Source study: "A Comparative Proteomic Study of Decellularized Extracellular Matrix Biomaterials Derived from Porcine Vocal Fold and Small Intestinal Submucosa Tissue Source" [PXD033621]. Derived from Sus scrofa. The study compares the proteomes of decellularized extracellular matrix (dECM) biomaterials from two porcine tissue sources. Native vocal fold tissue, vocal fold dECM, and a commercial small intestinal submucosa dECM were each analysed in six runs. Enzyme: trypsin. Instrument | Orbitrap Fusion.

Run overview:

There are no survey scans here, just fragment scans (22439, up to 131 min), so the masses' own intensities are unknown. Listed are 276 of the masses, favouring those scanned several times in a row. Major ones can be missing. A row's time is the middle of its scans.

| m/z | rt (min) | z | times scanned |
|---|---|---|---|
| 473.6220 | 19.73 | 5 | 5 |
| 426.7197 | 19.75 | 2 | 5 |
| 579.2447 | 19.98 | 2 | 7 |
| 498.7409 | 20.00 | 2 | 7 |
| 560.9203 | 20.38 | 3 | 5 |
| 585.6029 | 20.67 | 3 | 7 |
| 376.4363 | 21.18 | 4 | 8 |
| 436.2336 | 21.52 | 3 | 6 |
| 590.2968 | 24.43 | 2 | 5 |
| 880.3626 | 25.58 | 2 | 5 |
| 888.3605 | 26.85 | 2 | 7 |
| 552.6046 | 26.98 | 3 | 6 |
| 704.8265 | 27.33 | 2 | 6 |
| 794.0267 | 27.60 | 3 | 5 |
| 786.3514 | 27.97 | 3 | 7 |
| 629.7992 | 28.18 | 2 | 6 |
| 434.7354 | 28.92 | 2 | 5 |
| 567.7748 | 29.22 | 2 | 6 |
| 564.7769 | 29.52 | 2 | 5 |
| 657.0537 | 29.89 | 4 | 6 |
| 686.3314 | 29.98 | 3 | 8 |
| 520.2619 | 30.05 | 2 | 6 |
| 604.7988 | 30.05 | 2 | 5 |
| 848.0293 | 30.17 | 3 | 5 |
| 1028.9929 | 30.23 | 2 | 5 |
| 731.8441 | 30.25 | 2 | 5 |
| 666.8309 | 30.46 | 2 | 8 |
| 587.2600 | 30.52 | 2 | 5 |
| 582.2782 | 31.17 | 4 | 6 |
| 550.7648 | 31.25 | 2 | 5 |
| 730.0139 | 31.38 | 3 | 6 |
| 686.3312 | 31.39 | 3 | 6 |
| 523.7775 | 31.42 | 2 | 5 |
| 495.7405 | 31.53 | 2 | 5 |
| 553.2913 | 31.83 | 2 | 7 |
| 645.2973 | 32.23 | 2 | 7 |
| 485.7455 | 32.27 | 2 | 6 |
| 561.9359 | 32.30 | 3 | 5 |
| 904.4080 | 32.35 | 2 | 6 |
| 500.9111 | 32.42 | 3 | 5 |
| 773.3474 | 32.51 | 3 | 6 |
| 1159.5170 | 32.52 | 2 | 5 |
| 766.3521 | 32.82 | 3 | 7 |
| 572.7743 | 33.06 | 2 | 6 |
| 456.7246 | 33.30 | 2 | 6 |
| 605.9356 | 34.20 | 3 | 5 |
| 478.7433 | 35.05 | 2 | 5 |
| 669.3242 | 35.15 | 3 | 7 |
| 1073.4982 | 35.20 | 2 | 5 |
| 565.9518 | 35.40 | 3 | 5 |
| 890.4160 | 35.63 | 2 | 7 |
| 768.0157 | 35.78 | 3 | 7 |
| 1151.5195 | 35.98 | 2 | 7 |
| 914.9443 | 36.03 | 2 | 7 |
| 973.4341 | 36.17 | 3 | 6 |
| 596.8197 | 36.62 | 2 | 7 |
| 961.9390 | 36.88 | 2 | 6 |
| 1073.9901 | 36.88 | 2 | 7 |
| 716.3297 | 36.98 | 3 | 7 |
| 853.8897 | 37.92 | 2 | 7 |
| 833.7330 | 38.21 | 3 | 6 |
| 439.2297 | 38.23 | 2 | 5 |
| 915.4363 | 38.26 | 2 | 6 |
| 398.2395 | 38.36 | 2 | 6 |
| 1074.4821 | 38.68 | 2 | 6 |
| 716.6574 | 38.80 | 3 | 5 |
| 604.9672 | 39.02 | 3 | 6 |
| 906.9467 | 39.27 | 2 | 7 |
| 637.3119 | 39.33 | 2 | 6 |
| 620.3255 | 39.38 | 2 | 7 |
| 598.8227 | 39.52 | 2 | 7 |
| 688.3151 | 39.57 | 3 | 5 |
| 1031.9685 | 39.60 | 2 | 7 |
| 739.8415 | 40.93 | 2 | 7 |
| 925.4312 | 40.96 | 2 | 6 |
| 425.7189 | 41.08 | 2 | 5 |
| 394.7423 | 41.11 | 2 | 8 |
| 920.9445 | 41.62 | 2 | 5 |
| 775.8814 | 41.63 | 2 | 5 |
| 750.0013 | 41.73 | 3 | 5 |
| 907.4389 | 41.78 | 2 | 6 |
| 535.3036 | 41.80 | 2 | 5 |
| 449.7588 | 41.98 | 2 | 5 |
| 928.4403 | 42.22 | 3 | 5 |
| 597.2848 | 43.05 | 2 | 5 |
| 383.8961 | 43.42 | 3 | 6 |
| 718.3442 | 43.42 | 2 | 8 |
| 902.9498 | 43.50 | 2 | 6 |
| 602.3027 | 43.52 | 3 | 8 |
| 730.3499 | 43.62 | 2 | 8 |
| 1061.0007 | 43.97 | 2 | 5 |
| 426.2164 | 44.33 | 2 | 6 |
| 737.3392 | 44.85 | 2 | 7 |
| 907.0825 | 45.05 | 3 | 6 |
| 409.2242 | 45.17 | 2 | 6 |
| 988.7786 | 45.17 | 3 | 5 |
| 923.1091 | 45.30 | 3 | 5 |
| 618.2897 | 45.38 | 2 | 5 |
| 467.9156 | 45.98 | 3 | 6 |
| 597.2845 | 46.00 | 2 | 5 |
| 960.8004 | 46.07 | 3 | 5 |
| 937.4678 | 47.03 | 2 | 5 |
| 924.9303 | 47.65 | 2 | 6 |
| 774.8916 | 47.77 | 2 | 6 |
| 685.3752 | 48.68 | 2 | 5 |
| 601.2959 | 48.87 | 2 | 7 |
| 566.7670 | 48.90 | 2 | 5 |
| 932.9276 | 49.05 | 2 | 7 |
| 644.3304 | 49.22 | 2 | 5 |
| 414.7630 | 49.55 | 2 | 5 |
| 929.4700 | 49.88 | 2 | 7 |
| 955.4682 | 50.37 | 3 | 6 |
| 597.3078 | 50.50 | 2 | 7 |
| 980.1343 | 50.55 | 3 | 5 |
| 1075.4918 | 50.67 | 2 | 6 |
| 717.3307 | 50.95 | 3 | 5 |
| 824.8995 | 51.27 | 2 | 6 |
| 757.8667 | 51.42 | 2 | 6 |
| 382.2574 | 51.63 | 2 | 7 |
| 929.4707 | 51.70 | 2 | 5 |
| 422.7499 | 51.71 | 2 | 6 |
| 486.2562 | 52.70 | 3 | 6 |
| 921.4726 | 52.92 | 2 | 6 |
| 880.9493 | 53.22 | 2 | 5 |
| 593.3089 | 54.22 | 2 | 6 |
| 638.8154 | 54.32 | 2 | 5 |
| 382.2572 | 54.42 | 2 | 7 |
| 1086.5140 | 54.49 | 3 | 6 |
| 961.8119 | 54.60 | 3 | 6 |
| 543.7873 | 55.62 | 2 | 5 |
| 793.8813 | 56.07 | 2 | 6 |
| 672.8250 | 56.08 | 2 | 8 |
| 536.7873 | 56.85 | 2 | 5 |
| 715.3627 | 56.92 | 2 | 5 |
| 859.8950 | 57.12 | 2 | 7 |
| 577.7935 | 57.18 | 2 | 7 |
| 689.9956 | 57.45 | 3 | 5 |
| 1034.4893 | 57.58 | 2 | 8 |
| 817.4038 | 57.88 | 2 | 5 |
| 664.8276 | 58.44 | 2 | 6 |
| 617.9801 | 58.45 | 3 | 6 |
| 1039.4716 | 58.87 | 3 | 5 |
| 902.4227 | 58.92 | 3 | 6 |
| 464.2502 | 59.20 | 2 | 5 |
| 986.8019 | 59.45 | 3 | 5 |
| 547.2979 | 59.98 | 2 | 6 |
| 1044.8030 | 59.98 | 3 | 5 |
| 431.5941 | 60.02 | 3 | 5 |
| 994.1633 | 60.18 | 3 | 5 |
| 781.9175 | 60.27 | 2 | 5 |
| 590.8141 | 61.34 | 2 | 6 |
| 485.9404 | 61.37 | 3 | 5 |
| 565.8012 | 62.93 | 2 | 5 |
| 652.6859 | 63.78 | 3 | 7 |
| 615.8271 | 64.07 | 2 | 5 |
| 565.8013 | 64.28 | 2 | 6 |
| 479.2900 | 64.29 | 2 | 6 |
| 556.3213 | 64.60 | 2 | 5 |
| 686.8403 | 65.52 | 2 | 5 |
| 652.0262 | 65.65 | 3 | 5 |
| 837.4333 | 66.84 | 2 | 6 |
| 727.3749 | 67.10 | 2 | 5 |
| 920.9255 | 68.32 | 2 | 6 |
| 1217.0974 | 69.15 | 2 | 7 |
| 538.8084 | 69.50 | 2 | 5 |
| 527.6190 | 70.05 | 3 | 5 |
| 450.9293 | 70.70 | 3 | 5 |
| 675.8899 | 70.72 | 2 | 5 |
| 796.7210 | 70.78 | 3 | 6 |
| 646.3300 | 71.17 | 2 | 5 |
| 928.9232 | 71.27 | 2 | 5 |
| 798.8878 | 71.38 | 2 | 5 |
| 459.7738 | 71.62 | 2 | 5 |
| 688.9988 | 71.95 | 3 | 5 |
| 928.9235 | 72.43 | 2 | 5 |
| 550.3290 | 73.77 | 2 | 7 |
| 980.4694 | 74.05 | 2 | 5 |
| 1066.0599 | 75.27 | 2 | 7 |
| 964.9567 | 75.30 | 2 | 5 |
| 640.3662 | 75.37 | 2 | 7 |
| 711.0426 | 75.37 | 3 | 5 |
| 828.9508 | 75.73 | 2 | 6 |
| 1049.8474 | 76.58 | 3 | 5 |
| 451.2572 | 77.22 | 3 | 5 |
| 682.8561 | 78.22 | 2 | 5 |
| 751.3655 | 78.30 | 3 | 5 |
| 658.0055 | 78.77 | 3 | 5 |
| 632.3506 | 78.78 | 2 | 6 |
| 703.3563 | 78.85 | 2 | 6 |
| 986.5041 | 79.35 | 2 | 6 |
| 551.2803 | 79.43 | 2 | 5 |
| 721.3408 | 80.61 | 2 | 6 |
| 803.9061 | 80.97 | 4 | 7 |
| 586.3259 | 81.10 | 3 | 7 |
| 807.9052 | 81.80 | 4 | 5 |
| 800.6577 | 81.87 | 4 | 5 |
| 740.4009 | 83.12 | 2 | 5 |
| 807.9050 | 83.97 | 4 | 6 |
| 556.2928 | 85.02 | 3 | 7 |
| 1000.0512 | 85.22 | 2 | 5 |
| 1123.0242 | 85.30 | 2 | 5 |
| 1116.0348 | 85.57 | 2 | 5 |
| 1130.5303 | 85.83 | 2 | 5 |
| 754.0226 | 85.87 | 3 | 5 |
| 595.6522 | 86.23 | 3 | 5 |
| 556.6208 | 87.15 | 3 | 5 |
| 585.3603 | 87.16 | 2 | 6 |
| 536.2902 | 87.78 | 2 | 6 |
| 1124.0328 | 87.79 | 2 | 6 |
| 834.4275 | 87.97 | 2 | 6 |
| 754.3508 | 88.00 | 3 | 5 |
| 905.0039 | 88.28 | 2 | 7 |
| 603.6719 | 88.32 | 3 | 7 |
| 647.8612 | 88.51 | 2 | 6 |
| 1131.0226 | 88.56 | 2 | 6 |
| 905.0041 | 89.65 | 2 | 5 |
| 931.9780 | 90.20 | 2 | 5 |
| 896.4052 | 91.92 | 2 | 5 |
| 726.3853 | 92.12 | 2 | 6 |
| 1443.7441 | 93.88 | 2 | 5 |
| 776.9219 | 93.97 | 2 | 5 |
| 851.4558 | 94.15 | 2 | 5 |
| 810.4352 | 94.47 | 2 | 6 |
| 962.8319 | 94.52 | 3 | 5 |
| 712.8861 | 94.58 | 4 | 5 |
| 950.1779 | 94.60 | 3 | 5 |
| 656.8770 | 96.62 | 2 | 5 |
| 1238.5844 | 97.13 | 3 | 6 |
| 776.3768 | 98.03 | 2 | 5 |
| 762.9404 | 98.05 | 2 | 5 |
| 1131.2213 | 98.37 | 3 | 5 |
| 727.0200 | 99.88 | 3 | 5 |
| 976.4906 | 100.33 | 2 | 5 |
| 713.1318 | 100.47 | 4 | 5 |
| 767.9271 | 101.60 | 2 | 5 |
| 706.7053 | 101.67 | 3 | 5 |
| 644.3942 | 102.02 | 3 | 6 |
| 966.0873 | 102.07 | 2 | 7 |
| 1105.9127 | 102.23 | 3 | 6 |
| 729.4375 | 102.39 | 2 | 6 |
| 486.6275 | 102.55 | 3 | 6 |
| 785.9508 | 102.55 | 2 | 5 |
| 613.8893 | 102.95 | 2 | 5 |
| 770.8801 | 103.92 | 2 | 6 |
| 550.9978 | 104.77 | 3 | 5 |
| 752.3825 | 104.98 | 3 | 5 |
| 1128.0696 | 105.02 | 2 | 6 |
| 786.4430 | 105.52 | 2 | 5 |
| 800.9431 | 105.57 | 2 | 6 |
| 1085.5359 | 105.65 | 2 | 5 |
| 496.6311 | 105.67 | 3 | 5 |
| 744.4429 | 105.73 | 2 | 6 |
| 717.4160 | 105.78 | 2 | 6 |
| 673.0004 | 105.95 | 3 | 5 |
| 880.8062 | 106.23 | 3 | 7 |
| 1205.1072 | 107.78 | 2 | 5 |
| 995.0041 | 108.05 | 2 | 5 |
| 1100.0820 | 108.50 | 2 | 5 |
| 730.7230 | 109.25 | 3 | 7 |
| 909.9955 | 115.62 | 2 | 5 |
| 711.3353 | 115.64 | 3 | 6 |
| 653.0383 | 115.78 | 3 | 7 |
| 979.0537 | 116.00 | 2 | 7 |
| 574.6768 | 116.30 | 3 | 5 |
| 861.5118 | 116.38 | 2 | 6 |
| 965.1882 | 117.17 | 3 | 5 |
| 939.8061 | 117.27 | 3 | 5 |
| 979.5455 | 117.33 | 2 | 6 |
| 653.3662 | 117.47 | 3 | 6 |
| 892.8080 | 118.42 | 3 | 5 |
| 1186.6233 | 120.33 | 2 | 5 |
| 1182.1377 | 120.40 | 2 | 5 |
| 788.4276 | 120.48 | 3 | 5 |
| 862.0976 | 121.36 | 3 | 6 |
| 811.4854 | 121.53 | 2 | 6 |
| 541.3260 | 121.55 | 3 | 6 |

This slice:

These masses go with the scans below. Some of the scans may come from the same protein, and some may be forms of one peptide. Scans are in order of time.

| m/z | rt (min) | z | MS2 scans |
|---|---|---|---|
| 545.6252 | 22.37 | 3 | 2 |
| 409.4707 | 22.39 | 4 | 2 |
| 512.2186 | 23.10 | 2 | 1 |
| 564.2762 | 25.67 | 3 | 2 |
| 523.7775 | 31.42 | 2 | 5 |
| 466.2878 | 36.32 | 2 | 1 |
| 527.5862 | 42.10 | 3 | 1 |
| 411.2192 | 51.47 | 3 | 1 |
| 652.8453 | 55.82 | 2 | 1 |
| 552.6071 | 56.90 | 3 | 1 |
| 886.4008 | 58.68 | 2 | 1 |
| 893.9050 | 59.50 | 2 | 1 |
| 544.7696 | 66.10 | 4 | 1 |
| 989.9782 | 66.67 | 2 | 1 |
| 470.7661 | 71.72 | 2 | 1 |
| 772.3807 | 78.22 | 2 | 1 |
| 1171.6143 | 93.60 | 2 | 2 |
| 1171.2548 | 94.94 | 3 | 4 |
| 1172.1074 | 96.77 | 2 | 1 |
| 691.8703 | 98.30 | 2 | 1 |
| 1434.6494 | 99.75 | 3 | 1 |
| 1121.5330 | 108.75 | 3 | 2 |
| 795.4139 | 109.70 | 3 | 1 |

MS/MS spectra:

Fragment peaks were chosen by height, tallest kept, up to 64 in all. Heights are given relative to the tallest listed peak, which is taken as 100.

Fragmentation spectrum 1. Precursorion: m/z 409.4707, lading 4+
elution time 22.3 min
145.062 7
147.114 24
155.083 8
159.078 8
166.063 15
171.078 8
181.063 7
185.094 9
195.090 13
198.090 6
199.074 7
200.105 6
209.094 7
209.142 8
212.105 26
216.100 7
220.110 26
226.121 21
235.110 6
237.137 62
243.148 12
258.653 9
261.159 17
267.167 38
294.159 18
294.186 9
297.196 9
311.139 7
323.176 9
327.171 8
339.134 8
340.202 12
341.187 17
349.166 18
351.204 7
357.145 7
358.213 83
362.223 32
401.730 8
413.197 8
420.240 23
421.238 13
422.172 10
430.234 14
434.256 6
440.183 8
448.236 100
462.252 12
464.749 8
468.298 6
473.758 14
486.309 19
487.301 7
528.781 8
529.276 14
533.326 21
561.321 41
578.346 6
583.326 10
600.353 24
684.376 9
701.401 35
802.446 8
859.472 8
Labelled peaks: y1 +K (147.114), y2 +N (261.159), y3 +P (358.213), y4 +K (486.309), y5 +N (600.353), y6 +T (701.401), y6 2+ (351.204), y7 +T (802.446), y7 2+ (401.730), y8 +G (859.472), y9 2+ +S (473.758), b2 +VH (237.137), b3 +G (294.159), b5 +PG (448.236), b6 +L (561.321), y2-H2O (243.148), y3-H2O (340.202), y3-NH3 (341.187), y4-H2O (468.298), y5-NH3 (583.326), y6-NH3 (684.376), y8-H2O 2+ (421.238), y9-H2O 2+ (464.749), y10-H2O 2+ (528.781), y10-NH3 2+ (529.276), a2 (209.142), a5 (420.240), a6 (533.326), int SG (145.062), int GP (155.083), int GT (159.078), int HG (195.090), int QS-H2O (198.090), int PN (212.105), int QS (216.100), int HGPG (349.166)
Best candidate: VHGPGLQSGTTNKPNK, 0.99
Protein: Filamin-A isoform 1 (A0A480K1P6)

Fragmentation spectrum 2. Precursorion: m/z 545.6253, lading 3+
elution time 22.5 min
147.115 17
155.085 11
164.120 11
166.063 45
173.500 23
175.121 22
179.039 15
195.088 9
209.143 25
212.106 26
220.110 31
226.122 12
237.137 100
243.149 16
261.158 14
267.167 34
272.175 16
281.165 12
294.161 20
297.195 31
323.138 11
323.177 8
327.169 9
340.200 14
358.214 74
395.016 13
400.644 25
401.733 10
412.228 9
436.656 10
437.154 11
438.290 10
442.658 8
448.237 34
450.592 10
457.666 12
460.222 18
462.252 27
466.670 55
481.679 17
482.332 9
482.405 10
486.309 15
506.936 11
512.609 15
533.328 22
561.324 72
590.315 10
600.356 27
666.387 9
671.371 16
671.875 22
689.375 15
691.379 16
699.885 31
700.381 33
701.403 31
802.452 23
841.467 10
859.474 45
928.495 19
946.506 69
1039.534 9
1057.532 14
Same neutral mass as scan 1, in a different charge state and at about the same time. Recurring here: scan 1's y2, y3, y4, y5, y6, y7, y7 2+ and y8.
Labelled peaks: y1 +K (147.115), y2 +N (261.158), y3 +P (358.214), y4 +K (486.309), y5 +N (600.356), y6 +T (701.403), y7 +T (802.452), y7 2+ (401.733), y8 +G (859.474), y9 +S (946.506), y13 2+ (671.371), y14 2+ +G (699.885), y15 3+ +H (512.609), b2 +VH (237.137), b3 +G (294.161), b5 +PG (448.237), b6 +L (561.324), b6 2+ (281.165), b7 +Q (689.375), y2-H2O (243.149), y3-H2O (340.200), y8-H2O (841.467), y9-H2O (928.495), y10-NH3 (1057.532), a2 (209.143), a6 (533.328), int GP (155.085), int PN (212.106), y13 2+ M+1 (671.875), y14 2+ M+1 (700.381)
Best candidate: VHGPGLQSGTTNKPNK, 0.99
Protein: Filamin-A isoform 1 (A0A480K1P6)

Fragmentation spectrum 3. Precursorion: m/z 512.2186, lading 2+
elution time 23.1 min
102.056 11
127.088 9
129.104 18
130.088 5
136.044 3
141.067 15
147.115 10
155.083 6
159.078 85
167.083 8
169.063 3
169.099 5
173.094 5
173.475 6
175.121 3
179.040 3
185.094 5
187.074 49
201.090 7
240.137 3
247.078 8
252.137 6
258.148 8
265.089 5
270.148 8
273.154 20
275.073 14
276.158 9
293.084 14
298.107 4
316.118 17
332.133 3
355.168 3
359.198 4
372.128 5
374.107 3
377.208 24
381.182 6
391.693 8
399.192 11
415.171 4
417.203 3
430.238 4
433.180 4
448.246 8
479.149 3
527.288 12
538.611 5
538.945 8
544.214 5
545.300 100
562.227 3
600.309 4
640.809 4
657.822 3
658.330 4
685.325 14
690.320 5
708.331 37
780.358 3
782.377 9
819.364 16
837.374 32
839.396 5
Labelled peaks: y1 +K (147.115), y2 +E (276.158), y3 +T (377.208), y4 +A (448.246), y5 +P (545.300), y5 2+ (273.154), y6 +M[+31.9898] (708.331), y7 +E (837.374), b2 +DA (187.074), b3 +E (316.118), b4 +M[+31.9898] (479.149), y1-H2O (129.104), y1-NH3 (130.088), y2-H2O (258.148), y3-H2O (359.198), y4-H2O (430.238), y5-H2O (527.288), y6-H2O (690.320), y7-H2O (819.364), b2-H2O (169.063), b3-H2O (298.107), a2 (159.078), int AT-H2O (155.083), int PA (169.099), int AT (173.094), int AE (201.090), int PAT-H2O (252.137), int EM[+31.9898]-CO (265.089), int PAT (270.148), int EM[+31.9898]-H2O (275.073), int EM[+31.9898] (293.084), int M[+31.9898]PA (332.133), int PATE (399.192), int M[+31.9898]PAT (433.180), immonium E (102.056)
Best candidate: DAEM[+31.9898]PATEK, 0.90
Protein: Filamin-A isoform 1 (A0A480K1P6)

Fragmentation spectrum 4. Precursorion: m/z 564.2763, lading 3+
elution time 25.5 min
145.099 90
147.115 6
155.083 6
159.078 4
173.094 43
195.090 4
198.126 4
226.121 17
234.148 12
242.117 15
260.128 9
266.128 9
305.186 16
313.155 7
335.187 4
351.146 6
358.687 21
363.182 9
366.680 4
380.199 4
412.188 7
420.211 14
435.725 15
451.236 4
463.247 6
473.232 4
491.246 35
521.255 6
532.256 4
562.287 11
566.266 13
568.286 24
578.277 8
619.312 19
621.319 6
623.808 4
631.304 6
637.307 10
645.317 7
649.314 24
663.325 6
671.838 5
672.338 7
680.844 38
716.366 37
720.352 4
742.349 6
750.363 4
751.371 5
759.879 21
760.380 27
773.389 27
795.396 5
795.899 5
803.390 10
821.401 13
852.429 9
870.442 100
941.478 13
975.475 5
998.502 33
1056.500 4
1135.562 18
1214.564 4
Labelled peaks: y1 +K (147.115), y2 +S (234.148), y3 +A (305.186), y4 +D (420.211), y6 +AA (562.287), y7 +G (619.312), y8 +P (716.366), y8 2+ (358.687), y9 +G (773.389), y10 +P (870.442), y10 2+ (435.725), y11 +A (941.478), y12 +G (998.502), y13 +H (1135.562), y13 2+ (568.286), y15 2+ +PQ (680.844), y17 2+ +SA (759.879), y18 2+ +A (795.396), b2 +TA (173.094), b3 +S (260.128), b8 (750.363), b9 +A (821.401), b11 +PG (975.475), y10-H2O (852.429), y14-NH3 2+ (623.808), y15-H2O 2+ (671.838), y17-NH3 2+ (751.371), b2-H2O (155.083), b3-H2O (242.117), b4-H2O (313.155), b8-H2O 2+ (366.680), b9-H2O (803.390), b17-H2O 2+ (720.352), a2 (145.099), int AS (159.078), int HG (195.090), int PQ-CO (198.126), int PQ (226.121), int QH (266.128), int PQH (363.182), int PGPGA (380.199), int PGAAD (412.188), int PGPGAA (451.236), int PQHGA (491.246), y15-H2O 2+ M+1 (672.338), y17 2+ M+1 (760.380), y18 2+ M+1 (795.899)
Best candidate: TASAPQHGAPGPGAADASK, 0.99
Protein: Filamin-A isoform 1 (A0A480K1P6)

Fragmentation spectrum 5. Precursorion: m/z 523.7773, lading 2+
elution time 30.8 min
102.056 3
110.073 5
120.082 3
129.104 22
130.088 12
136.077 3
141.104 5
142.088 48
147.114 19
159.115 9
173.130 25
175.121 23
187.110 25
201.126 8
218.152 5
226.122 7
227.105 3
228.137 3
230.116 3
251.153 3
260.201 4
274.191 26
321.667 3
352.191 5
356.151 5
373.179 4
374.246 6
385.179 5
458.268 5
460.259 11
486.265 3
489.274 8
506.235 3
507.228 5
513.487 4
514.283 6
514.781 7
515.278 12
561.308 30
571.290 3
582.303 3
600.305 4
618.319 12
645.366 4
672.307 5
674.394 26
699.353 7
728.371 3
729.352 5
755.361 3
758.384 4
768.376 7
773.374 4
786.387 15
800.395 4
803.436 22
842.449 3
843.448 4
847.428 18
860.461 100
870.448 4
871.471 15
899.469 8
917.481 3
Labelled peaks: y1 +R (175.121), y2 +V (274.191), y4 +GE (460.259), y5 +T (561.308), y6 +I (674.394), y7 +E (803.436), y8 +G (860.461), b3 +K[+58.0055]GE (373.179), b4 +I (486.265), b7 +TGE (773.374), y8-H2O (842.449), y8-NH3 (843.448), b2-H2O (226.122), b2-NH3 (227.105), b3-NH3 (356.151), b7-H2O (755.361), a1 (159.115), a4 (458.268), precursor-H2O 2+ (514.781), precursor-NH3 2+ (515.278), immonium E (102.056)
Best candidate: K[+58.0055]GEITGEVR, 0.55; alternatively K[+58.0055]GELTGEVR, 0.20
The sequence fits with Ile and with Leu.
Protein: Filamin-A isoform 1 (A0A480K1P6), if the peptide is right

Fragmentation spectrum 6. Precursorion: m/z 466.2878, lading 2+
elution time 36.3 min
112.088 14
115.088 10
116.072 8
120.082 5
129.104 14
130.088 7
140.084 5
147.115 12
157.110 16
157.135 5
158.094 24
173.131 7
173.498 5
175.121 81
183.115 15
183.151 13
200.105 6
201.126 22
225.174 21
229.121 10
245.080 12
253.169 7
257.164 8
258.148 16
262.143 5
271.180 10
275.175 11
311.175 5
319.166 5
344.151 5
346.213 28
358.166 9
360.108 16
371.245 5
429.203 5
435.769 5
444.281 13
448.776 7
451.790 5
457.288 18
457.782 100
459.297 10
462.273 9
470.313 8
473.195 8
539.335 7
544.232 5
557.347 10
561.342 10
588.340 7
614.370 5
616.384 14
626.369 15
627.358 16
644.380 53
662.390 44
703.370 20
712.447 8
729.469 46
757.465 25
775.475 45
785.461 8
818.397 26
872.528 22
Labelled peaks: y1 +R (175.121), y4 +SSL (462.273), y5 +V (561.342), y6 +T (662.390), y7 +L (775.475), b3 +RLT (371.245), b4 +V (470.313), b5 +S (557.347), b6 +S (644.380), b7 +L (757.465), y1-H2O (157.110), y1-NH3 (158.094), y2-NH3 (271.180), b2-NH3 (253.169), b5-H2O (539.335), b6-H2O (626.369), b6-NH3 (627.358), a6 (616.384), a7 (729.469), precursor-H2O 2+ (457.288), precursor-NH3 2+ (457.782), int TV-CO (173.131), int TV-H2O (183.115), int TV (201.126), immonium R-NH3 (112.088)
Best candidate: RLTVSSLR, 0.99
Protein: a variant or close relative of Filamin-A isoform 1 (A0A480K1P6)
Apparently also in the isolation window: LDDEIAQK (2+, m/z 466.24): y1 (147.115), b2 (229.121), y2 (275.175), b3 (344.151), y3 (346.213), y4 (459.297), b4 (473.195), y5 (588.340), y6 (703.370), y7 (818.397)

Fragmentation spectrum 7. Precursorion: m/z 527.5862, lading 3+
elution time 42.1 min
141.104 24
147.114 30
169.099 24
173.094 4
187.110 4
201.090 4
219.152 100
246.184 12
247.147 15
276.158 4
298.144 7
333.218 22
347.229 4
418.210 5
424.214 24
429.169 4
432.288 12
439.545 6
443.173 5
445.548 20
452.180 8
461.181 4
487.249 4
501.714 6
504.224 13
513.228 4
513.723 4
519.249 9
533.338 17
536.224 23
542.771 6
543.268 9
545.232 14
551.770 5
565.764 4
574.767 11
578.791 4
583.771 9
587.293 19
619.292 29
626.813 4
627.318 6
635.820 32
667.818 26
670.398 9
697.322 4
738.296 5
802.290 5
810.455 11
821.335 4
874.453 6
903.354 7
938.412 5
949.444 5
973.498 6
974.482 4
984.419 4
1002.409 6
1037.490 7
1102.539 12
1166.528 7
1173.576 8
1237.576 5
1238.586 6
Labelled peaks: y1 +K (147.114), y2 +V (246.184), y3 +S (333.218), y4 +V (432.288), y5 +T (533.338), y6 +H (670.398), y8 +GM[+15.9949] (874.453), y9 +M[+31.9898] (1037.490), y9 2+ (519.249), y10 +E (1166.528), y10 2+ (583.771), y11 +A (1237.576), y11 2+ (619.292), y12 2+ +P (667.818), y12 3+ (445.548), b2 +FV (247.147), y8-CH4SO (810.455), y9-CH4SO (973.498), y9-CH4SO 2+ (487.249), y10-CH4SO (1102.539), y10-CH4SO 2+ (551.770), y10-H2O 2+ (574.767), y11-CH4SO (1173.576), y11-CH4SO 2+ (587.293), y12-CH4SO 2+ (635.820), a2 (219.152), int PA-CO (141.104), int PA (169.099), int AE-CO (173.094), int VS (187.110), int AE (201.090), int PAE (298.144), y11 M+1 (1238.586)
Best candidate: FVPAEM[+31.9898]GM[+15.9949]HTVSVK, 0.90
Protein: Filamin-A isoform 1 (A0A480K1P6)

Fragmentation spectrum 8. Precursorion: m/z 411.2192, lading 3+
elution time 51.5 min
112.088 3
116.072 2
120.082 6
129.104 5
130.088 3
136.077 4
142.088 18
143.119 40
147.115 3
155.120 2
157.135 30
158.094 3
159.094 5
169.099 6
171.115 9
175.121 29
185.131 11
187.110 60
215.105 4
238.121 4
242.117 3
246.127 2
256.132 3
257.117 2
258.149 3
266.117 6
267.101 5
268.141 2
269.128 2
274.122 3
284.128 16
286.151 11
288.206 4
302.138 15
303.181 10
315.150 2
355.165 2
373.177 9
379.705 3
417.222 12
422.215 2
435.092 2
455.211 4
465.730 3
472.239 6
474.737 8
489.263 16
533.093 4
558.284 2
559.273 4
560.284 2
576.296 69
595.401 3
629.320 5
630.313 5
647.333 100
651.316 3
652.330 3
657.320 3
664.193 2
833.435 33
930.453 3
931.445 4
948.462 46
Labelled peaks: y1 +R (175.121), y2 +Q (303.181), y3 +W (489.263), y4 +S (576.296), y5 +A (647.333), y6 +K[+58.0055] (833.435), y6 2+ (417.222), y7 +D (948.462), y7 2+ (474.737), b2 +LA (185.131), y1-NH3 (158.094), y2-NH3 (286.151), y3-NH3 (472.239), y4-H2O (558.284), y4-NH3 (559.273), y5-H2O (629.320), y5-NH3 (630.313), y7-H2O (930.453), y7-NH3 (931.445), y7-H2O 2+ (465.730), a2 (157.135), int AV-CO (143.119), int AV (171.115), int VD-CO (187.110), int VD (215.105), int SW-CO (246.127), int K[+58.0055]A (258.149), int SW (274.122), int DK[+58.0055] (302.138), int WQ (315.150), int DK[+58.0055]A (373.177), immonium R-NH3 (112.088), immonium W (159.094)
Best candidate: LAVDK[+58.0055]ASWQR, 0.75
Protein: IgG heavy chain (IGHG, L8B0W0), if the peptide is right

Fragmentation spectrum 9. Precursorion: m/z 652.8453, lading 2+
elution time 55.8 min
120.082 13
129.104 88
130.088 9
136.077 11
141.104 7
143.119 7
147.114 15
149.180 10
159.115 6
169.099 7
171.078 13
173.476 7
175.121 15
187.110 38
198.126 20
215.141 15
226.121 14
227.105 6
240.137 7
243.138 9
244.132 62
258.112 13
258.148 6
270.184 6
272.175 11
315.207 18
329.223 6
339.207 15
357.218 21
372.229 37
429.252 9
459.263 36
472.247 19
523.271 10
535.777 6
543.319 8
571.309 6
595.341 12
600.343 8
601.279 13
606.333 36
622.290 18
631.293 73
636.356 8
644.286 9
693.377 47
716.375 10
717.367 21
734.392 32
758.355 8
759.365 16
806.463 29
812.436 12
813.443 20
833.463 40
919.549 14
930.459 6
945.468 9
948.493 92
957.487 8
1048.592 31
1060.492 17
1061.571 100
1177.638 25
Labelled peaks: y1 +K (147.114), y3 +PA (315.207), y4 +G (372.229), y5 +S (459.263), y6 +F (606.333), y7 +Q (734.392), y8 +V (833.463), y9 +D (948.493), y10 +L (1061.571), b2 +GK[+58.0055] (244.132), b3 +L (357.218), b4 +D (472.247), y1-H2O (129.104), y1-NH3 (130.088), y7-H2O (716.375), y7-NH3 (717.367), b2-H2O (226.121), b2-NH3 (227.105), b3-H2O (339.207), a3 (329.223), int PA-CO (141.104), int PA (169.099), immonium F (120.082)
Best candidate: GK[+58.0055]LDVQFSGPAK, 0.65
Protein: Filamin-A isoform 1 (A0A480K1P6), if the peptide is right

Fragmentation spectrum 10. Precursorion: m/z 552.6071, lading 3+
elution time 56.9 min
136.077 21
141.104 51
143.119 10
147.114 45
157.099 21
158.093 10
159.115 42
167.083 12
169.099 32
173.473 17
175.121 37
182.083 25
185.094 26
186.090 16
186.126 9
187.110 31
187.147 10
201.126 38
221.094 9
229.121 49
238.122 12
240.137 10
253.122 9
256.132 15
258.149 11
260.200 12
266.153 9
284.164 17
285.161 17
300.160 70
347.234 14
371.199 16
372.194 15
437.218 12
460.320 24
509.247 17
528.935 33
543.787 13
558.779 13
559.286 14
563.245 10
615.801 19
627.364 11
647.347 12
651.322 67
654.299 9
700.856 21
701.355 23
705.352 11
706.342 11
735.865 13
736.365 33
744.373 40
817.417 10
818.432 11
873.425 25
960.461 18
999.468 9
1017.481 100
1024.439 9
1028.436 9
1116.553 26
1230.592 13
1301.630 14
Labelled peaks: y1 +K (147.114), y2 +L (260.200), y3 +S (347.234), y4 +L (460.320), y6 +C[+58.0055]D (736.365), y7 +H (873.425), y7 2+ (437.218), y8 +S (960.461), y9 +G (1017.481), y9 2+ (509.247), y10 +V (1116.553), y10 2+ (558.779), y11 +N (1230.592), y11 2+ (615.801), y12 +A (1301.630), y12 2+ (651.322), y13 2+ +V (700.856), y14 2+ +S (744.373), y15 3+ +P (528.935), b2 +AP (169.099), b3 +S (256.132), y9-H2O (999.468), y14-NH3 2+ (735.865), b3-H2O (238.122), a2 (141.104), int VG (157.099), int AN-CO (158.093), int SV-CO (159.115), int PS-H2O (167.083), int PS (185.094), int AN (186.090), int SV (187.110), int LS (201.126), int DL (229.121), int SVA-H2O (240.137), int SVA (258.149), int PSV-H2O (266.153), int PSV (284.164), int VAN (285.161), int SVAN (372.194), y10 2+ M+1 (559.286), y13 2+ M+1 (701.355)
Best candidate: APSVANVGSHC[+58.0055]DLSLK, 0.99
Protein: Filamin-A isoform 1 (A0A480K1P6)

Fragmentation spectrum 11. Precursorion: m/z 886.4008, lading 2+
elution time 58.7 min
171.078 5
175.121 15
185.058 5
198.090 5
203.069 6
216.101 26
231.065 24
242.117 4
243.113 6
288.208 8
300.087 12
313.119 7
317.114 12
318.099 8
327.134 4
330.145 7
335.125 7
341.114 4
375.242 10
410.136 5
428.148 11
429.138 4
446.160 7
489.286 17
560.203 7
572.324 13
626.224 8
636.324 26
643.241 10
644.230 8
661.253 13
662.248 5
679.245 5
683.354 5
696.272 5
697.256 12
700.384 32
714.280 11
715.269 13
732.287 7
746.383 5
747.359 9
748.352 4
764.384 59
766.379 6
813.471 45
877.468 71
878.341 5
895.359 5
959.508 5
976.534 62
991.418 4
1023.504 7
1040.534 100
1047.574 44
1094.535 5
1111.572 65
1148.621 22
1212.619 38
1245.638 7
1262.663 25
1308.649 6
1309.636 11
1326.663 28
Labelled peaks: y1 +R (175.121), y2 +L (288.208), y3 +S (375.242), y4 +N (489.286), y5 +M[+15.9949] (636.324), y6 +Q (764.384), y7 +L (877.468), y8 +Y (1040.534), y9 +A (1111.572), y10 +T (1212.619), y11 +N (1326.663), b2 +DD (231.065), b3 +S (318.099), b4 +Q (446.160), b5 +N (560.203), b6 +T (661.253), b7 +A (732.287), b8 +Y (895.359), y5-CH4SO (572.324), y6-CH4SO (700.384), y6-NH3 (747.359), y7-CH4SO (813.471), y8-CH4SO (976.534), y8-NH3 (1023.504), y9-CH4SO (1047.574), y10-CH4SO (1148.621), y11-CH4SO (1262.663), y11-H2O (1308.649), y11-NH3 (1309.636), b3-H2O (300.087), b4-H2O (428.148), b6-H2O (643.241), b6-NH3 (644.230), b7-H2O (714.280), b7-NH3 (715.269), b9-NH3 (991.418), a2 (203.069), int SQ-H2O (198.090), int SQ (216.101), int QN (243.113), int SQN (330.145)
Best candidate: DDSQNTAYLQM[+15.9949]NSLR, 0.80; alternatively DN[+0.9840]SQNTAYLQM[+15.9949]NSLR, 0.10
More than one sequence is compatible with the scan.
Protein: IgG heavy chain (IGHG, L8B0R9), if the peptide is right

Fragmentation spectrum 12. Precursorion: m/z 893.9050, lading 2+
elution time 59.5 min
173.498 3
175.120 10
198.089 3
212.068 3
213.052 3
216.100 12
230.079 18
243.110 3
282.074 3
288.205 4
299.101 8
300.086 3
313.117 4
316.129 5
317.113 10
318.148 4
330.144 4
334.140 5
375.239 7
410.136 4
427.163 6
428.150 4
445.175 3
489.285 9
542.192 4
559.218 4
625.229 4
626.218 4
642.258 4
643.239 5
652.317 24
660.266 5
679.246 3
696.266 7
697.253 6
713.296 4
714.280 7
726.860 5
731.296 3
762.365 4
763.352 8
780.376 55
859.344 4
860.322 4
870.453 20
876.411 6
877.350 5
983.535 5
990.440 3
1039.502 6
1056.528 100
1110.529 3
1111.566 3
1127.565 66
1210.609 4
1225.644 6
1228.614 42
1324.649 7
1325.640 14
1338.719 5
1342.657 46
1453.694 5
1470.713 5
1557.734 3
Labelled peaks: y1 +R (175.120), y2 +L (288.205), y3 +S (375.239), y4 +N (489.285), y5 +M[+31.9898] (652.317), y6 +Q (780.376), y8 +YL (1056.528), y9 +A (1127.565), y10 +T (1228.614), y11 +N (1342.657), y12 +Q (1470.713), b2 +DN (230.079), b3 +S (317.113), b4 +Q (445.175), b5 +N (559.218), b6 +T (660.266), y6-H2O (762.365), y6-NH3 (763.352), y8-NH3 (1039.502), y9-NH3 (1110.529), y10-H2O (1210.609), y11-H2O (1324.649), y11-NH3 (1325.640), y12-NH3 (1453.694), y12-H2O 2+ (726.860), b2-H2O (212.068), b2-NH3 (213.052), b3-H2O (299.101), b3-NH3 (300.086), b4-H2O (427.163), b4-NH3 (428.150), b5-NH3 (542.192), b6-H2O (642.258), b6-NH3 (643.239), b7-H2O (713.296), b7-NH3 (714.280), b8-NH3 (877.350), int SQ-H2O (198.089), int SQ (216.100), int QN (243.110), int NSQ (330.144)
Best candidate: DNSQNTAYLQM[+31.9898]NSLR, 0.90
Protein: IgG heavy chain (IGHG, L8B0W0)

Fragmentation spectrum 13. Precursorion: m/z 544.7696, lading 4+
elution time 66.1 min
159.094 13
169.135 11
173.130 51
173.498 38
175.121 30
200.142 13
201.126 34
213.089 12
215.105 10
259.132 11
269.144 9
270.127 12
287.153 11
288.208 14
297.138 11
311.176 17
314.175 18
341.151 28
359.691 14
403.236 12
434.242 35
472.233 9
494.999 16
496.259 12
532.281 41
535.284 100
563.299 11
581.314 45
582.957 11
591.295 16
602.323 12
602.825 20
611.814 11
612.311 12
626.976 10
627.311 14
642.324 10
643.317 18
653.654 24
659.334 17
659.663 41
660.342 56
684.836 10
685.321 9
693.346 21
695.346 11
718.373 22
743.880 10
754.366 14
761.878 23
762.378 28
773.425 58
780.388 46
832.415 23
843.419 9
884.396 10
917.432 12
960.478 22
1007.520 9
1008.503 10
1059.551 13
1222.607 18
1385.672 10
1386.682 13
Labelled peaks: y1 +R (175.121), y4 +TSA (434.242), y5 +F (581.314), y6 +H (718.373), y6 2+ (359.691), y7 +N (832.415), y8 +Q (960.478), y9 +V (1059.551), y10 +Y (1222.607), y10 2+ (611.814), y11 +Y (1385.672), y11 2+ (693.346), y12 2+ +H (761.878), y15 3+ +DQL (626.976), y16 3+ +P (659.334), b2 +VT (201.126), y5-H2O (563.299), y8-NH3 2+ (472.233), y11-NH3 2+ (684.836), a2 (173.130), int PDQ (341.151), int PDQLH (591.295), int PDQLHY (754.366), y10 2+ M+1 (612.311), y15 3+ M+1 (627.311), y12 2+ M+1 (762.378), y11 M+1 (1386.682)
Best candidate: VTPDQLHYYVQNHFTSAR, 0.99
Protein: Cytochrome b-c1 complex subunit 2, mitochondrial (A0A480ZC83)

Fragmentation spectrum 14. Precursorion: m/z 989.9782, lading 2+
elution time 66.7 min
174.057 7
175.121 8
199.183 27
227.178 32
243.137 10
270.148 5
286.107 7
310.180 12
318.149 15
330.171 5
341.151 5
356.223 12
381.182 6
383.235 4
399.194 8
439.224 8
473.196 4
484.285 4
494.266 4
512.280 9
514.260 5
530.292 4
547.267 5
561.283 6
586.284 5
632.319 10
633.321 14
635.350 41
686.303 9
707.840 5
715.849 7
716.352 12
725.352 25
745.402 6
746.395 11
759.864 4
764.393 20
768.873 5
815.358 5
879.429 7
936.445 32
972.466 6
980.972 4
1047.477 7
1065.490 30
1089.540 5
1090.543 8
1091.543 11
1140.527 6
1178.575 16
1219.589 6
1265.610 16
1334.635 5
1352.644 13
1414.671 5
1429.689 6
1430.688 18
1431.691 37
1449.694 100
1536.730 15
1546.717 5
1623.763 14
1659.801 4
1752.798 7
Labelled peaks: y2 +YK (310.180), y3 +E (439.224), y5 +PV (635.350), y6 +E (764.393), y7 +D (879.429), y8 +G (936.445), y9 +E (1065.490), y10 +L (1178.575), y11 +S (1265.610), y12 +S (1352.644), y13 +P (1449.694), y13 2+ (725.352), y14 +S (1536.730), y14 2+ (768.873), y15 +S (1623.763), y16 +E (1752.798), b2 +IL (227.178), b3 +E (356.223), b5 +SS (530.292), y9-H2O (1047.477), y12-H2O (1334.635), y13-H2O (1431.691), y13-H2O 2+ (716.352), y14-H2O 2+ (759.864), b5-H2O (512.280), a2 (199.183), int LE (243.137), int LES (330.171), int PSSLE (514.260)
Best candidate: ILESSPSSLEGDEPVEYK, 0.99
Protein: Integrin alpha-5 (A0A481ARM8)

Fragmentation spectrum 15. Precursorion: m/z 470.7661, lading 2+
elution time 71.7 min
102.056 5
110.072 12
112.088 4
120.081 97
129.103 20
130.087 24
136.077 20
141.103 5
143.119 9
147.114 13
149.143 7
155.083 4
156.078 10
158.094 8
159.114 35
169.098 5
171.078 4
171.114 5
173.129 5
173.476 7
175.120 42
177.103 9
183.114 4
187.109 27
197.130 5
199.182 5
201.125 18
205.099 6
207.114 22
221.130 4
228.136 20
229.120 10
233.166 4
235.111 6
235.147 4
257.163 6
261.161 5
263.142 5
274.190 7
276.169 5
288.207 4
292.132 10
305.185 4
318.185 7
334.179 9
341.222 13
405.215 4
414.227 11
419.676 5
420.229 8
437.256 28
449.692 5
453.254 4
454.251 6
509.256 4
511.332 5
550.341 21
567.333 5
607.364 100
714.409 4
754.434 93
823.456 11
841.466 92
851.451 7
Labelled peaks: y1 +R (175.120), y2 +V (274.190), y3 +Y (437.256), y4 +L (550.341), y5 +G (607.364), y6 +F (754.434), y7 +S (841.466), b2 +VS (187.109), b3 +F (334.179), y1-NH3 (158.094), y2-NH3 (257.163), y3-NH3 (420.229), y7-H2O (823.456), b2-H2O (169.098), a2 (159.114), int GL-CO (143.119), int GL (171.114), int FG-CO (177.103), int FG (205.099), int SF-CO (207.114), int SF (235.111), int YV-CO (235.147), int YV (263.142), int SFG (292.132), int FGL (318.185), int SFGL (405.215), immonium R-NH3 (112.088), immonium F (120.081), immonium Y (136.077)
Best candidate: VSFGLYVR, 0.99
Protein: Galectin (LGALS13, A0A8D0N763)

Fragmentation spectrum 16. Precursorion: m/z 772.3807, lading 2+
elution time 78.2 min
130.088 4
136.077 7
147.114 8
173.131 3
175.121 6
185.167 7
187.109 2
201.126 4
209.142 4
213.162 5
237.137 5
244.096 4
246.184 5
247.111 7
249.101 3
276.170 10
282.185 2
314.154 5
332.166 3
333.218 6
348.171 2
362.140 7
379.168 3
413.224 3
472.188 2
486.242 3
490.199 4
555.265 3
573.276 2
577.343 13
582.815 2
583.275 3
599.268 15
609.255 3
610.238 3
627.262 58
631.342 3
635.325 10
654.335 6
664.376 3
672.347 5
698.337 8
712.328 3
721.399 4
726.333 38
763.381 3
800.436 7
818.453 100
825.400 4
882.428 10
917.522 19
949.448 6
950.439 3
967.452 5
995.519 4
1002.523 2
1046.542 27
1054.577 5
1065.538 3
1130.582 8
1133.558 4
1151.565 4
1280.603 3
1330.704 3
Labelled peaks: y1 +K (147.114), y2 +V (246.184), y3 +S (333.218), y5 +PF (577.343), y6 +S (664.376), y7 +G (721.399), y8 +P (818.453), y9 +V (917.522), y10 +H (1054.577), b2 +[+27.9949]-FA (247.111), b3 +D (362.140), b4 +Q (490.199), b5 +H (627.262), b6 +V (726.333), y1-NH3 (130.088), y8-H2O (800.436), y11-H2O 2+ (582.815), b4-H2O (472.188), b5-H2O (609.255), b5-NH3 (610.238), a5 (599.268), a6 (698.337), precursor-H2O 2+ (763.381), int SV (187.109), int HV-CO (209.142), int HV (237.137), int DQ (244.096), int SPF-H2O (314.154), int SPF (332.166), int PGSPF (486.242), int PGSPFS (573.276)
Best candidate: [+27.9949]-FADQHVPGSPFSVK, 0.90
Protein: Filamin-A isoform 1 (A0A480K1P6)

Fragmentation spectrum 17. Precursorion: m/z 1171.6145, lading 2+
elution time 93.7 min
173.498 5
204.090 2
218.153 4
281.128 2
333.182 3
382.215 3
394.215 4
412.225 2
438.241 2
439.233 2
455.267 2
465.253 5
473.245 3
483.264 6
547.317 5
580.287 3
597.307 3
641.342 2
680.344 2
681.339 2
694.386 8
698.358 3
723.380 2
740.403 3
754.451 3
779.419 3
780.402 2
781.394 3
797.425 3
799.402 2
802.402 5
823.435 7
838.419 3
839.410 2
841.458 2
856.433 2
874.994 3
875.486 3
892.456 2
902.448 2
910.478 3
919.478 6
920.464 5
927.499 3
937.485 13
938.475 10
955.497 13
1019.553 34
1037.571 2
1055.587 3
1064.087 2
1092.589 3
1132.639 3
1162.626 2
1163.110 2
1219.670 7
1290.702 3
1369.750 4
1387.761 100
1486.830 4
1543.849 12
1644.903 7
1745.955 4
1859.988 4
Labelled peaks: y2 +AK (218.153), y3 +D (333.182), y5 +TI (547.317), y6 +F (694.386), y7 +E (823.435), y9 +PV (1019.553), y10 +L (1132.639), y11 +S (1219.670), y12 +A (1290.702), y13 +P (1387.761), y14 +V (1486.830), y15 +G (1543.849), y16 +T (1644.903), y17 +T (1745.955), y18 +N (1859.988), y21 2+ +PGL (1064.087), y22 2+ +G (1092.589), b6 (483.264), b7 +N (597.307), b8 +T (698.358), b9 +T (799.402), b10 +G (856.433), b11 +V (955.497), y13-H2O (1369.750), y21-NH3 2+ (1055.587), b6-H2O (465.253), b7-NH3 (580.287), b8-H2O (680.344), b8-NH3 (681.339), b9-H2O (781.394), b10-H2O (838.419), b10-NH3 (839.410), b11-H2O (937.485), b11-NH3 (938.475), a6 (455.267), a11 (927.499), precursor-H2O 2+ (1162.626), precursor-NH3 2+ (1163.110), int PGLN (382.215), int PVEF (473.245)
Best candidate: ASGPGLNTTGVPASLPVEFTIDAK, 0.99
Protein: Filamin-A isoform 1 (A0A480K1P6)

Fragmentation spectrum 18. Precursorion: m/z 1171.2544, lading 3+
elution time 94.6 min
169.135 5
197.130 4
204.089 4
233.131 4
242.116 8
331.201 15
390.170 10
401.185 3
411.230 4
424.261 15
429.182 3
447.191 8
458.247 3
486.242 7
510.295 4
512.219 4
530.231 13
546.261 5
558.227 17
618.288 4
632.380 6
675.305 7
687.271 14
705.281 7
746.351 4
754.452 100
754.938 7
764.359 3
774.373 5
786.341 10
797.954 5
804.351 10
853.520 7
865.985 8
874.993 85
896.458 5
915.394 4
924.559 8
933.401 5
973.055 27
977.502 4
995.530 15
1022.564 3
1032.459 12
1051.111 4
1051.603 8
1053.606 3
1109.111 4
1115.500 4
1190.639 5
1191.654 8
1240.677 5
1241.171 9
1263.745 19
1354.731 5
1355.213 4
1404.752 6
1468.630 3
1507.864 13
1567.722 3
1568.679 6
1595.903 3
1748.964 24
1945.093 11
Labelled peaks: y3 +PSK (331.201), y7 (754.452), y8 +V (853.520), y9 +A (924.559), y10 +E (1053.606), y12 +PL (1263.745), y12 2+ (632.380), y14 +PF (1507.864), y15 2+ +S (797.954), y17 +PG (1748.964), y17 2+ (874.993), y19 +PV (1945.093), y19 2+ (973.055), y21 2+ +GV (1051.111), y24 2+ +TYD (1240.677), y26 2+ +EV (1354.731), b6 (705.281), b7 +V (804.351), b8 +E (933.401), b9 +V (1032.459), b13 (1468.630), b14 +V (1567.722), y17-H2O 2+ (865.985), b5-H2O (558.227), b6-H2O (687.271), b7-H2O (786.341), b8-H2O (915.394), b10-H2O (1115.500), int VP-CO (169.135), int VP (197.130), int PGS (242.116), int PYE (390.170), int PLEA (411.230), int PPTK (424.261), int EGPY (447.191), int PGSPF (486.242), int PLEAV (510.295), int PYEVE (618.288), y24 2+ M+1 (1241.171)
Best candidate: EEGPYEVEVTYDGVPVPGSPFPLEAVPPTKPSK, 0.90
Protein: Filamin-A isoform 1 (A0A480K1P6)

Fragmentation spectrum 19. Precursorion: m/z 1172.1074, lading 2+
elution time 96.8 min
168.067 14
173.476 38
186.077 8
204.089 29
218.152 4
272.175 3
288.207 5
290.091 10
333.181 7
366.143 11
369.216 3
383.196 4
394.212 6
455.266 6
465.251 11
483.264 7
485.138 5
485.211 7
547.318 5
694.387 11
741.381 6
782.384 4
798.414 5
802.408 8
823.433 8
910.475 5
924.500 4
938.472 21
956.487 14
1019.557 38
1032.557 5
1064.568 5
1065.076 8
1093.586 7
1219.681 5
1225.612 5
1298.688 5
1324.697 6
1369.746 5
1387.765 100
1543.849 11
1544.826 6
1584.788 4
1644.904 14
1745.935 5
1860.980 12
Relative to scan 17, the neutral mass is about 0.99 Da heavier. Shared peaks include that scan's y6, y7, y9, y11, y13, y15, y16 and y17. Shifted by that mass, divided by the ion's charge: that scan's b11 to 956.487, y18 to 1860.980, y21 2+ to 1064.568.
Labelled peaks: y2 +AK (218.152), y3 +D (333.181), y5 +TI (547.318), y6 +F (694.387), y7 +E (823.433), y9 +PV (1019.557), y11 +SL (1219.681), y13 +PA (1387.765), y15 +GV (1543.849), y16 +T (1644.904), y17 +T (1745.935), y18 +N[+0.9840] (1860.980), y21 2+ +PGL (1064.568), b6 (483.264), b11 (956.487), b15 (1324.697), y13-H2O (1369.746), b6-H2O (465.251), b9-H2O (782.384), b11-H2O (938.472), a6 (455.266), int PASL (369.216), int PGLN[+0.9840] (383.196), y21 2+ M+1 (1065.076)
Best candidate: ASGPGLN[+0.9840]TTGVPASLPVEFTIDAK, 0.98
Protein: Filamin-A isoform 1 (A0A480K1P6)

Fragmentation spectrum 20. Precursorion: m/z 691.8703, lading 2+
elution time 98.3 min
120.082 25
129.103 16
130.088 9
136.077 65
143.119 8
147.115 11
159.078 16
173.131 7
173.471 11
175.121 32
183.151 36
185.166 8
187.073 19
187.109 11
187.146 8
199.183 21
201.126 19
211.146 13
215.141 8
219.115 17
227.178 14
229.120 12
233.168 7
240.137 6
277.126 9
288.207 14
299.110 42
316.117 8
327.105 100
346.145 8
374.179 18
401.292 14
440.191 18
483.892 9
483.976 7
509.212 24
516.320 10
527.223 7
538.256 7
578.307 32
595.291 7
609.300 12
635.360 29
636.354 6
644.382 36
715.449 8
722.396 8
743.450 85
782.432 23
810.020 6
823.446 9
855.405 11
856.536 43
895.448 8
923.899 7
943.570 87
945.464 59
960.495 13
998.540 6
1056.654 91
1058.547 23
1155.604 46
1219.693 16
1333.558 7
Labelled peaks: y1 +R (175.121), y2 +L (288.207), y3 +I (401.292), y4 +D (516.320), y5 +Q (644.382), y6 +V (743.450), y7 +I (856.536), y8 +S (943.570), y9 +L (1056.654), y10 +M[+31.9898] (1219.693), b2 +YM[+31.9898] (327.105), b3 +L (440.191), b4 +S (527.223), b4-H2O (509.212), a2 (299.110), int LS-CO (173.131), int IL-CO (199.183), int LS (201.126), int IL (227.178), int DI (229.120), int M[+31.9898]L (277.126), immonium Y (136.077)
Best candidate: YM[+31.9898]LSIVQDILR, 0.90
Protein: Microsomal triglyceride transfer protein large subunit (MTTP, Q865F1)

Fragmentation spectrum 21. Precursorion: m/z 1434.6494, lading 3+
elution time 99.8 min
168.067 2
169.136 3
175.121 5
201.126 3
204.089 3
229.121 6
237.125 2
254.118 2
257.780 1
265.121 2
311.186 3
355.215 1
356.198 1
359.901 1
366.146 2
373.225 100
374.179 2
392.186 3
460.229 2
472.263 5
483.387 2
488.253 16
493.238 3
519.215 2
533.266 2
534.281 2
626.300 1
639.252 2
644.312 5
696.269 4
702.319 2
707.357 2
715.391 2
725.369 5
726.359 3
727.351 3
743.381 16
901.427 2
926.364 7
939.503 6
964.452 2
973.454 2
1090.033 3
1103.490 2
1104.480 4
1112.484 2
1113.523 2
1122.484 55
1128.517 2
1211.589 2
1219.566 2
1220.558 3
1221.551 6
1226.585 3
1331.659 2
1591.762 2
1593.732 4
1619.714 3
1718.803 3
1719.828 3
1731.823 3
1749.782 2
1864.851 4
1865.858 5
Labelled peaks: y1 +R (175.121), y3 +PT (373.225), y4 +D (488.253), y5 +C[+47.9847] (639.252), y6 +G (696.269), y8 +TE (926.364), y10 +PV (1122.484), y11 +V (1221.551), y14 +PFQ (1593.732), y17 +PSS (1864.851), b2 +VE (229.121), b3 +Y (392.186), b4 +T (493.238), b14 (1619.714), b15 +V (1718.803), b22 2+ (1219.566), y3-H2O (355.215), y3-NH3 (356.198), y10-H2O (1104.480), y16-H2O (1749.782), y18-H2O 2+ (973.454), b3-H2O (374.179), b16-H2O 2+ (901.427), b20-H2O 2+ (1112.484), a2 (201.126), int YT-CO (237.125), int YT (265.121), int PFQV (472.263), int PYEE (519.215), int PSSPFQ (644.312), y17 M+1 (1865.858)
Best candidate: VEYTPYEEGLHSVDVTYDGSPVPSSPFQVPVTEGC[+47.9847]DPTR, 0.40
Protein: Filamin-A isoform 1 (A0A480K1P6), if the peptide is right

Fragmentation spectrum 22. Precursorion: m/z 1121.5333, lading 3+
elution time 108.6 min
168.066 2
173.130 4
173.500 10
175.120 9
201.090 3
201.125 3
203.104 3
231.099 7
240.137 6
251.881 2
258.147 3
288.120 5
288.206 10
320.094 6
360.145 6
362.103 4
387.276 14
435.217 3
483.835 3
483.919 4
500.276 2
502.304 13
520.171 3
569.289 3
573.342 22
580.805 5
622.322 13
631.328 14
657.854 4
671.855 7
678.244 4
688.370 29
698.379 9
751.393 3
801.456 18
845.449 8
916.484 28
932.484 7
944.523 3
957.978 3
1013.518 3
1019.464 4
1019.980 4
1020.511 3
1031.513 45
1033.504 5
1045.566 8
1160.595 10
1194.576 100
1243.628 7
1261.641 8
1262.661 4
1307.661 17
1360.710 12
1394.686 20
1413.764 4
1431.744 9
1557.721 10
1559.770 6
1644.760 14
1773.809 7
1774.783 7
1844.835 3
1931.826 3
Labelled peaks: y1 +R (175.120), y2 +L (288.206), y3 +V (387.276), y4 +D (502.304), y5 +A (573.342), y6 +D (688.370), y7 +I (801.456), y8 +D (916.484), y9 +D (1031.513), y10 +Y (1194.576), y11 +I (1307.661), y12 +S (1394.686), y13 +M[+31.9898] (1557.721), y14 +S (1644.760), y15 +E (1773.809), y16 +A (1844.835), b2 +TE (231.099), b3 +E (360.145), b6 +KPI (698.379), b7 +F (845.449), b8 +S (932.484), b9 +L (1045.566), b10 +D (1160.595), b10 2+ (580.805), b11 +T (1261.641), b11 2+ (631.328), b12 +V (1360.710), b13 +A (1431.744), b11-H2O (1243.628), b11-H2O 2+ (622.322), b12-H2O 2+ (671.855), b19-NH3 2+ (1019.980), a2 (203.104), int SL-CO (173.130), int AE (201.090), int SL (201.125), int EK-H2O (240.137), int EK (258.147), int SAE (288.120)
Best candidate: TEEKPIFSLDTVASAESM[+31.9898]SIYDDIDADVLR, 0.90
Protein: ATP synthase subunit gamma (ATP5F1C, A0A4X1T8N4)

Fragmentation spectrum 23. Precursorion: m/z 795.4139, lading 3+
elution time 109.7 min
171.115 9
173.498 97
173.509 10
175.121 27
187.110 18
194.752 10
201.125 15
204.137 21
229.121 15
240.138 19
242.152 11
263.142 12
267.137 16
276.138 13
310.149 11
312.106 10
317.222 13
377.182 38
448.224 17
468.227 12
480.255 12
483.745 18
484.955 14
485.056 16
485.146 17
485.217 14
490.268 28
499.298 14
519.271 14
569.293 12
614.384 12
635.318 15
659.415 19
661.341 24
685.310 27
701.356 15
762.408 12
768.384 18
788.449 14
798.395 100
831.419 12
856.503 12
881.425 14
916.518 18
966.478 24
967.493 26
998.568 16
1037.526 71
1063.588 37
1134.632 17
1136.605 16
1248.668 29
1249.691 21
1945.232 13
Labelled peaks: y2 +GK (204.137), y3 +L (317.222), y7 (659.415), y8 +E (788.449), y9 +Q (916.518), y10 +F (1063.588), y11 +A (1134.632), y12 +N (1248.668), b6 (685.310), b7 +I (798.395), b8 2+ +P (448.224), b9 +A (966.478), b9 2+ (483.745), b10 +A (1037.526), b10 2+ (519.271), b11 +V (1136.605), b13 2+ +NA (661.341), y2-NH3 (187.110), int AV (171.115), int SL (201.125), int DI (229.121), int PAA (240.138), int AAV (242.152), int FQ (276.138)
Best candidate: H[+15.9949]LVM[+15.9949]GDIPAAVNAFQEAASLLGK, 0.70
Protein: Nuclear autoantigenic sperm protein (NASP, A0A5G2QJ28), if the peptide is right

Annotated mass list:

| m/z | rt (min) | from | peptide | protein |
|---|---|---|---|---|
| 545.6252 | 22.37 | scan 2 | VHGPGLQSGTTNKPNK | Filamin-A isoform 1 (A0A480K1P6) |
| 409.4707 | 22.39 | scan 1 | VHGPGLQSGTTNKPNK | Filamin-A isoform 1 (A0A480K1P6) |
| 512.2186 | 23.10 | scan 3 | DAEM[+31.9898]PATEK | Filamin-A isoform 1 (A0A480K1P6) |
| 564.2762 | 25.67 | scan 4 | TASAPQHGAPGPGAADASK | Filamin-A isoform 1 (A0A480K1P6) |
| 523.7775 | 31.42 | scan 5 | K[+58.0055]GEITGEVR (uncertain) | Filamin-A isoform 1 (A0A480K1P6), if the peptide is right |
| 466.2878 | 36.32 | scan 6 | RLTVSSLR | a variant or close relative of Filamin-A isoform 1 (A0A480K1P6) |
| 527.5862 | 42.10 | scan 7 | FVPAEM[+31.9898]GM[+15.9949]HTVSVK | Filamin-A isoform 1 (A0A480K1P6) |
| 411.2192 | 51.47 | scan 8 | LAVDK[+58.0055]ASWQR (uncertain) | IGHG, if the peptide is right |
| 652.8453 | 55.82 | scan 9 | GK[+58.0055]LDVQFSGPAK (uncertain) | Filamin-A isoform 1 (A0A480K1P6), if the peptide is right |
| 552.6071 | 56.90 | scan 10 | APSVANVGSHC[+58.0055]DLSLK | Filamin-A isoform 1 (A0A480K1P6) |
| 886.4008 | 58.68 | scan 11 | DDSQNTAYLQM[+15.9949]NSLR (uncertain) | IGHG, if the peptide is right |
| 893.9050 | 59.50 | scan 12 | DNSQNTAYLQM[+31.9898]NSLR | IGHG |
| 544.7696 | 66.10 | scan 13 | VTPDQLHYYVQNHFTSAR | Cytochrome b-c1 complex subunit 2, mitochondrial (A0A480ZC83) |
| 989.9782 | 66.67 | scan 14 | ILESSPSSLEGDEPVEYK | Integrin alpha-5 (A0A481ARM8) |
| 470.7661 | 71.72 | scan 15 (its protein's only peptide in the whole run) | VSFGLYVR | LGALS13 (rests on one peptide) |
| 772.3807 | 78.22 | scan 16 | [+27.9949]-FADQHVPGSPFSVK | Filamin-A isoform 1 (A0A480K1P6) |
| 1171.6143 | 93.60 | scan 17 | ASGPGLNTTGVPASLPVEFTIDAK | Filamin-A isoform 1 (A0A480K1P6) |
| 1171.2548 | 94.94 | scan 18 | EEGPYEVEVTYDGVPVPGSPFPLEAVPPTKPSK | Filamin-A isoform 1 (A0A480K1P6) |
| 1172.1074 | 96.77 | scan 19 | ASGPGLN[+0.9840]TTGVPASLPVEFTIDAK | Filamin-A isoform 1 (A0A480K1P6) |
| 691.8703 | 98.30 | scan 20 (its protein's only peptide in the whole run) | YM[+31.9898]LSIVQDILR | MTTP (rests on one peptide) |
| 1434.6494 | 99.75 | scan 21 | VEYTPYEEGLHSVDVTYDGSPVPSSPFQVPVTEGC[+47.9847]DPTR (only a guess) | Filamin-A isoform 1 (A0A480K1P6), if the peptide is right |
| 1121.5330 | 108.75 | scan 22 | TEEKPIFSLDTVASAESM[+31.9898]SIYDDIDADVLR | ATP5F1C |
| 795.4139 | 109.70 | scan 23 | H[+15.9949]LVM[+15.9949]GDIPAAVNAFQEAASLLGK (uncertain) | NASP, if the peptide is right |

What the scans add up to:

- Scans 1, 2, 3, 4, 6, 7, 10, 16, 17, 18 and 19: 9 peptides of Filamin-A isoform 1 (A0A480K1P6) or of its close relatives. Scans 5, 9 and 21 may belong here too.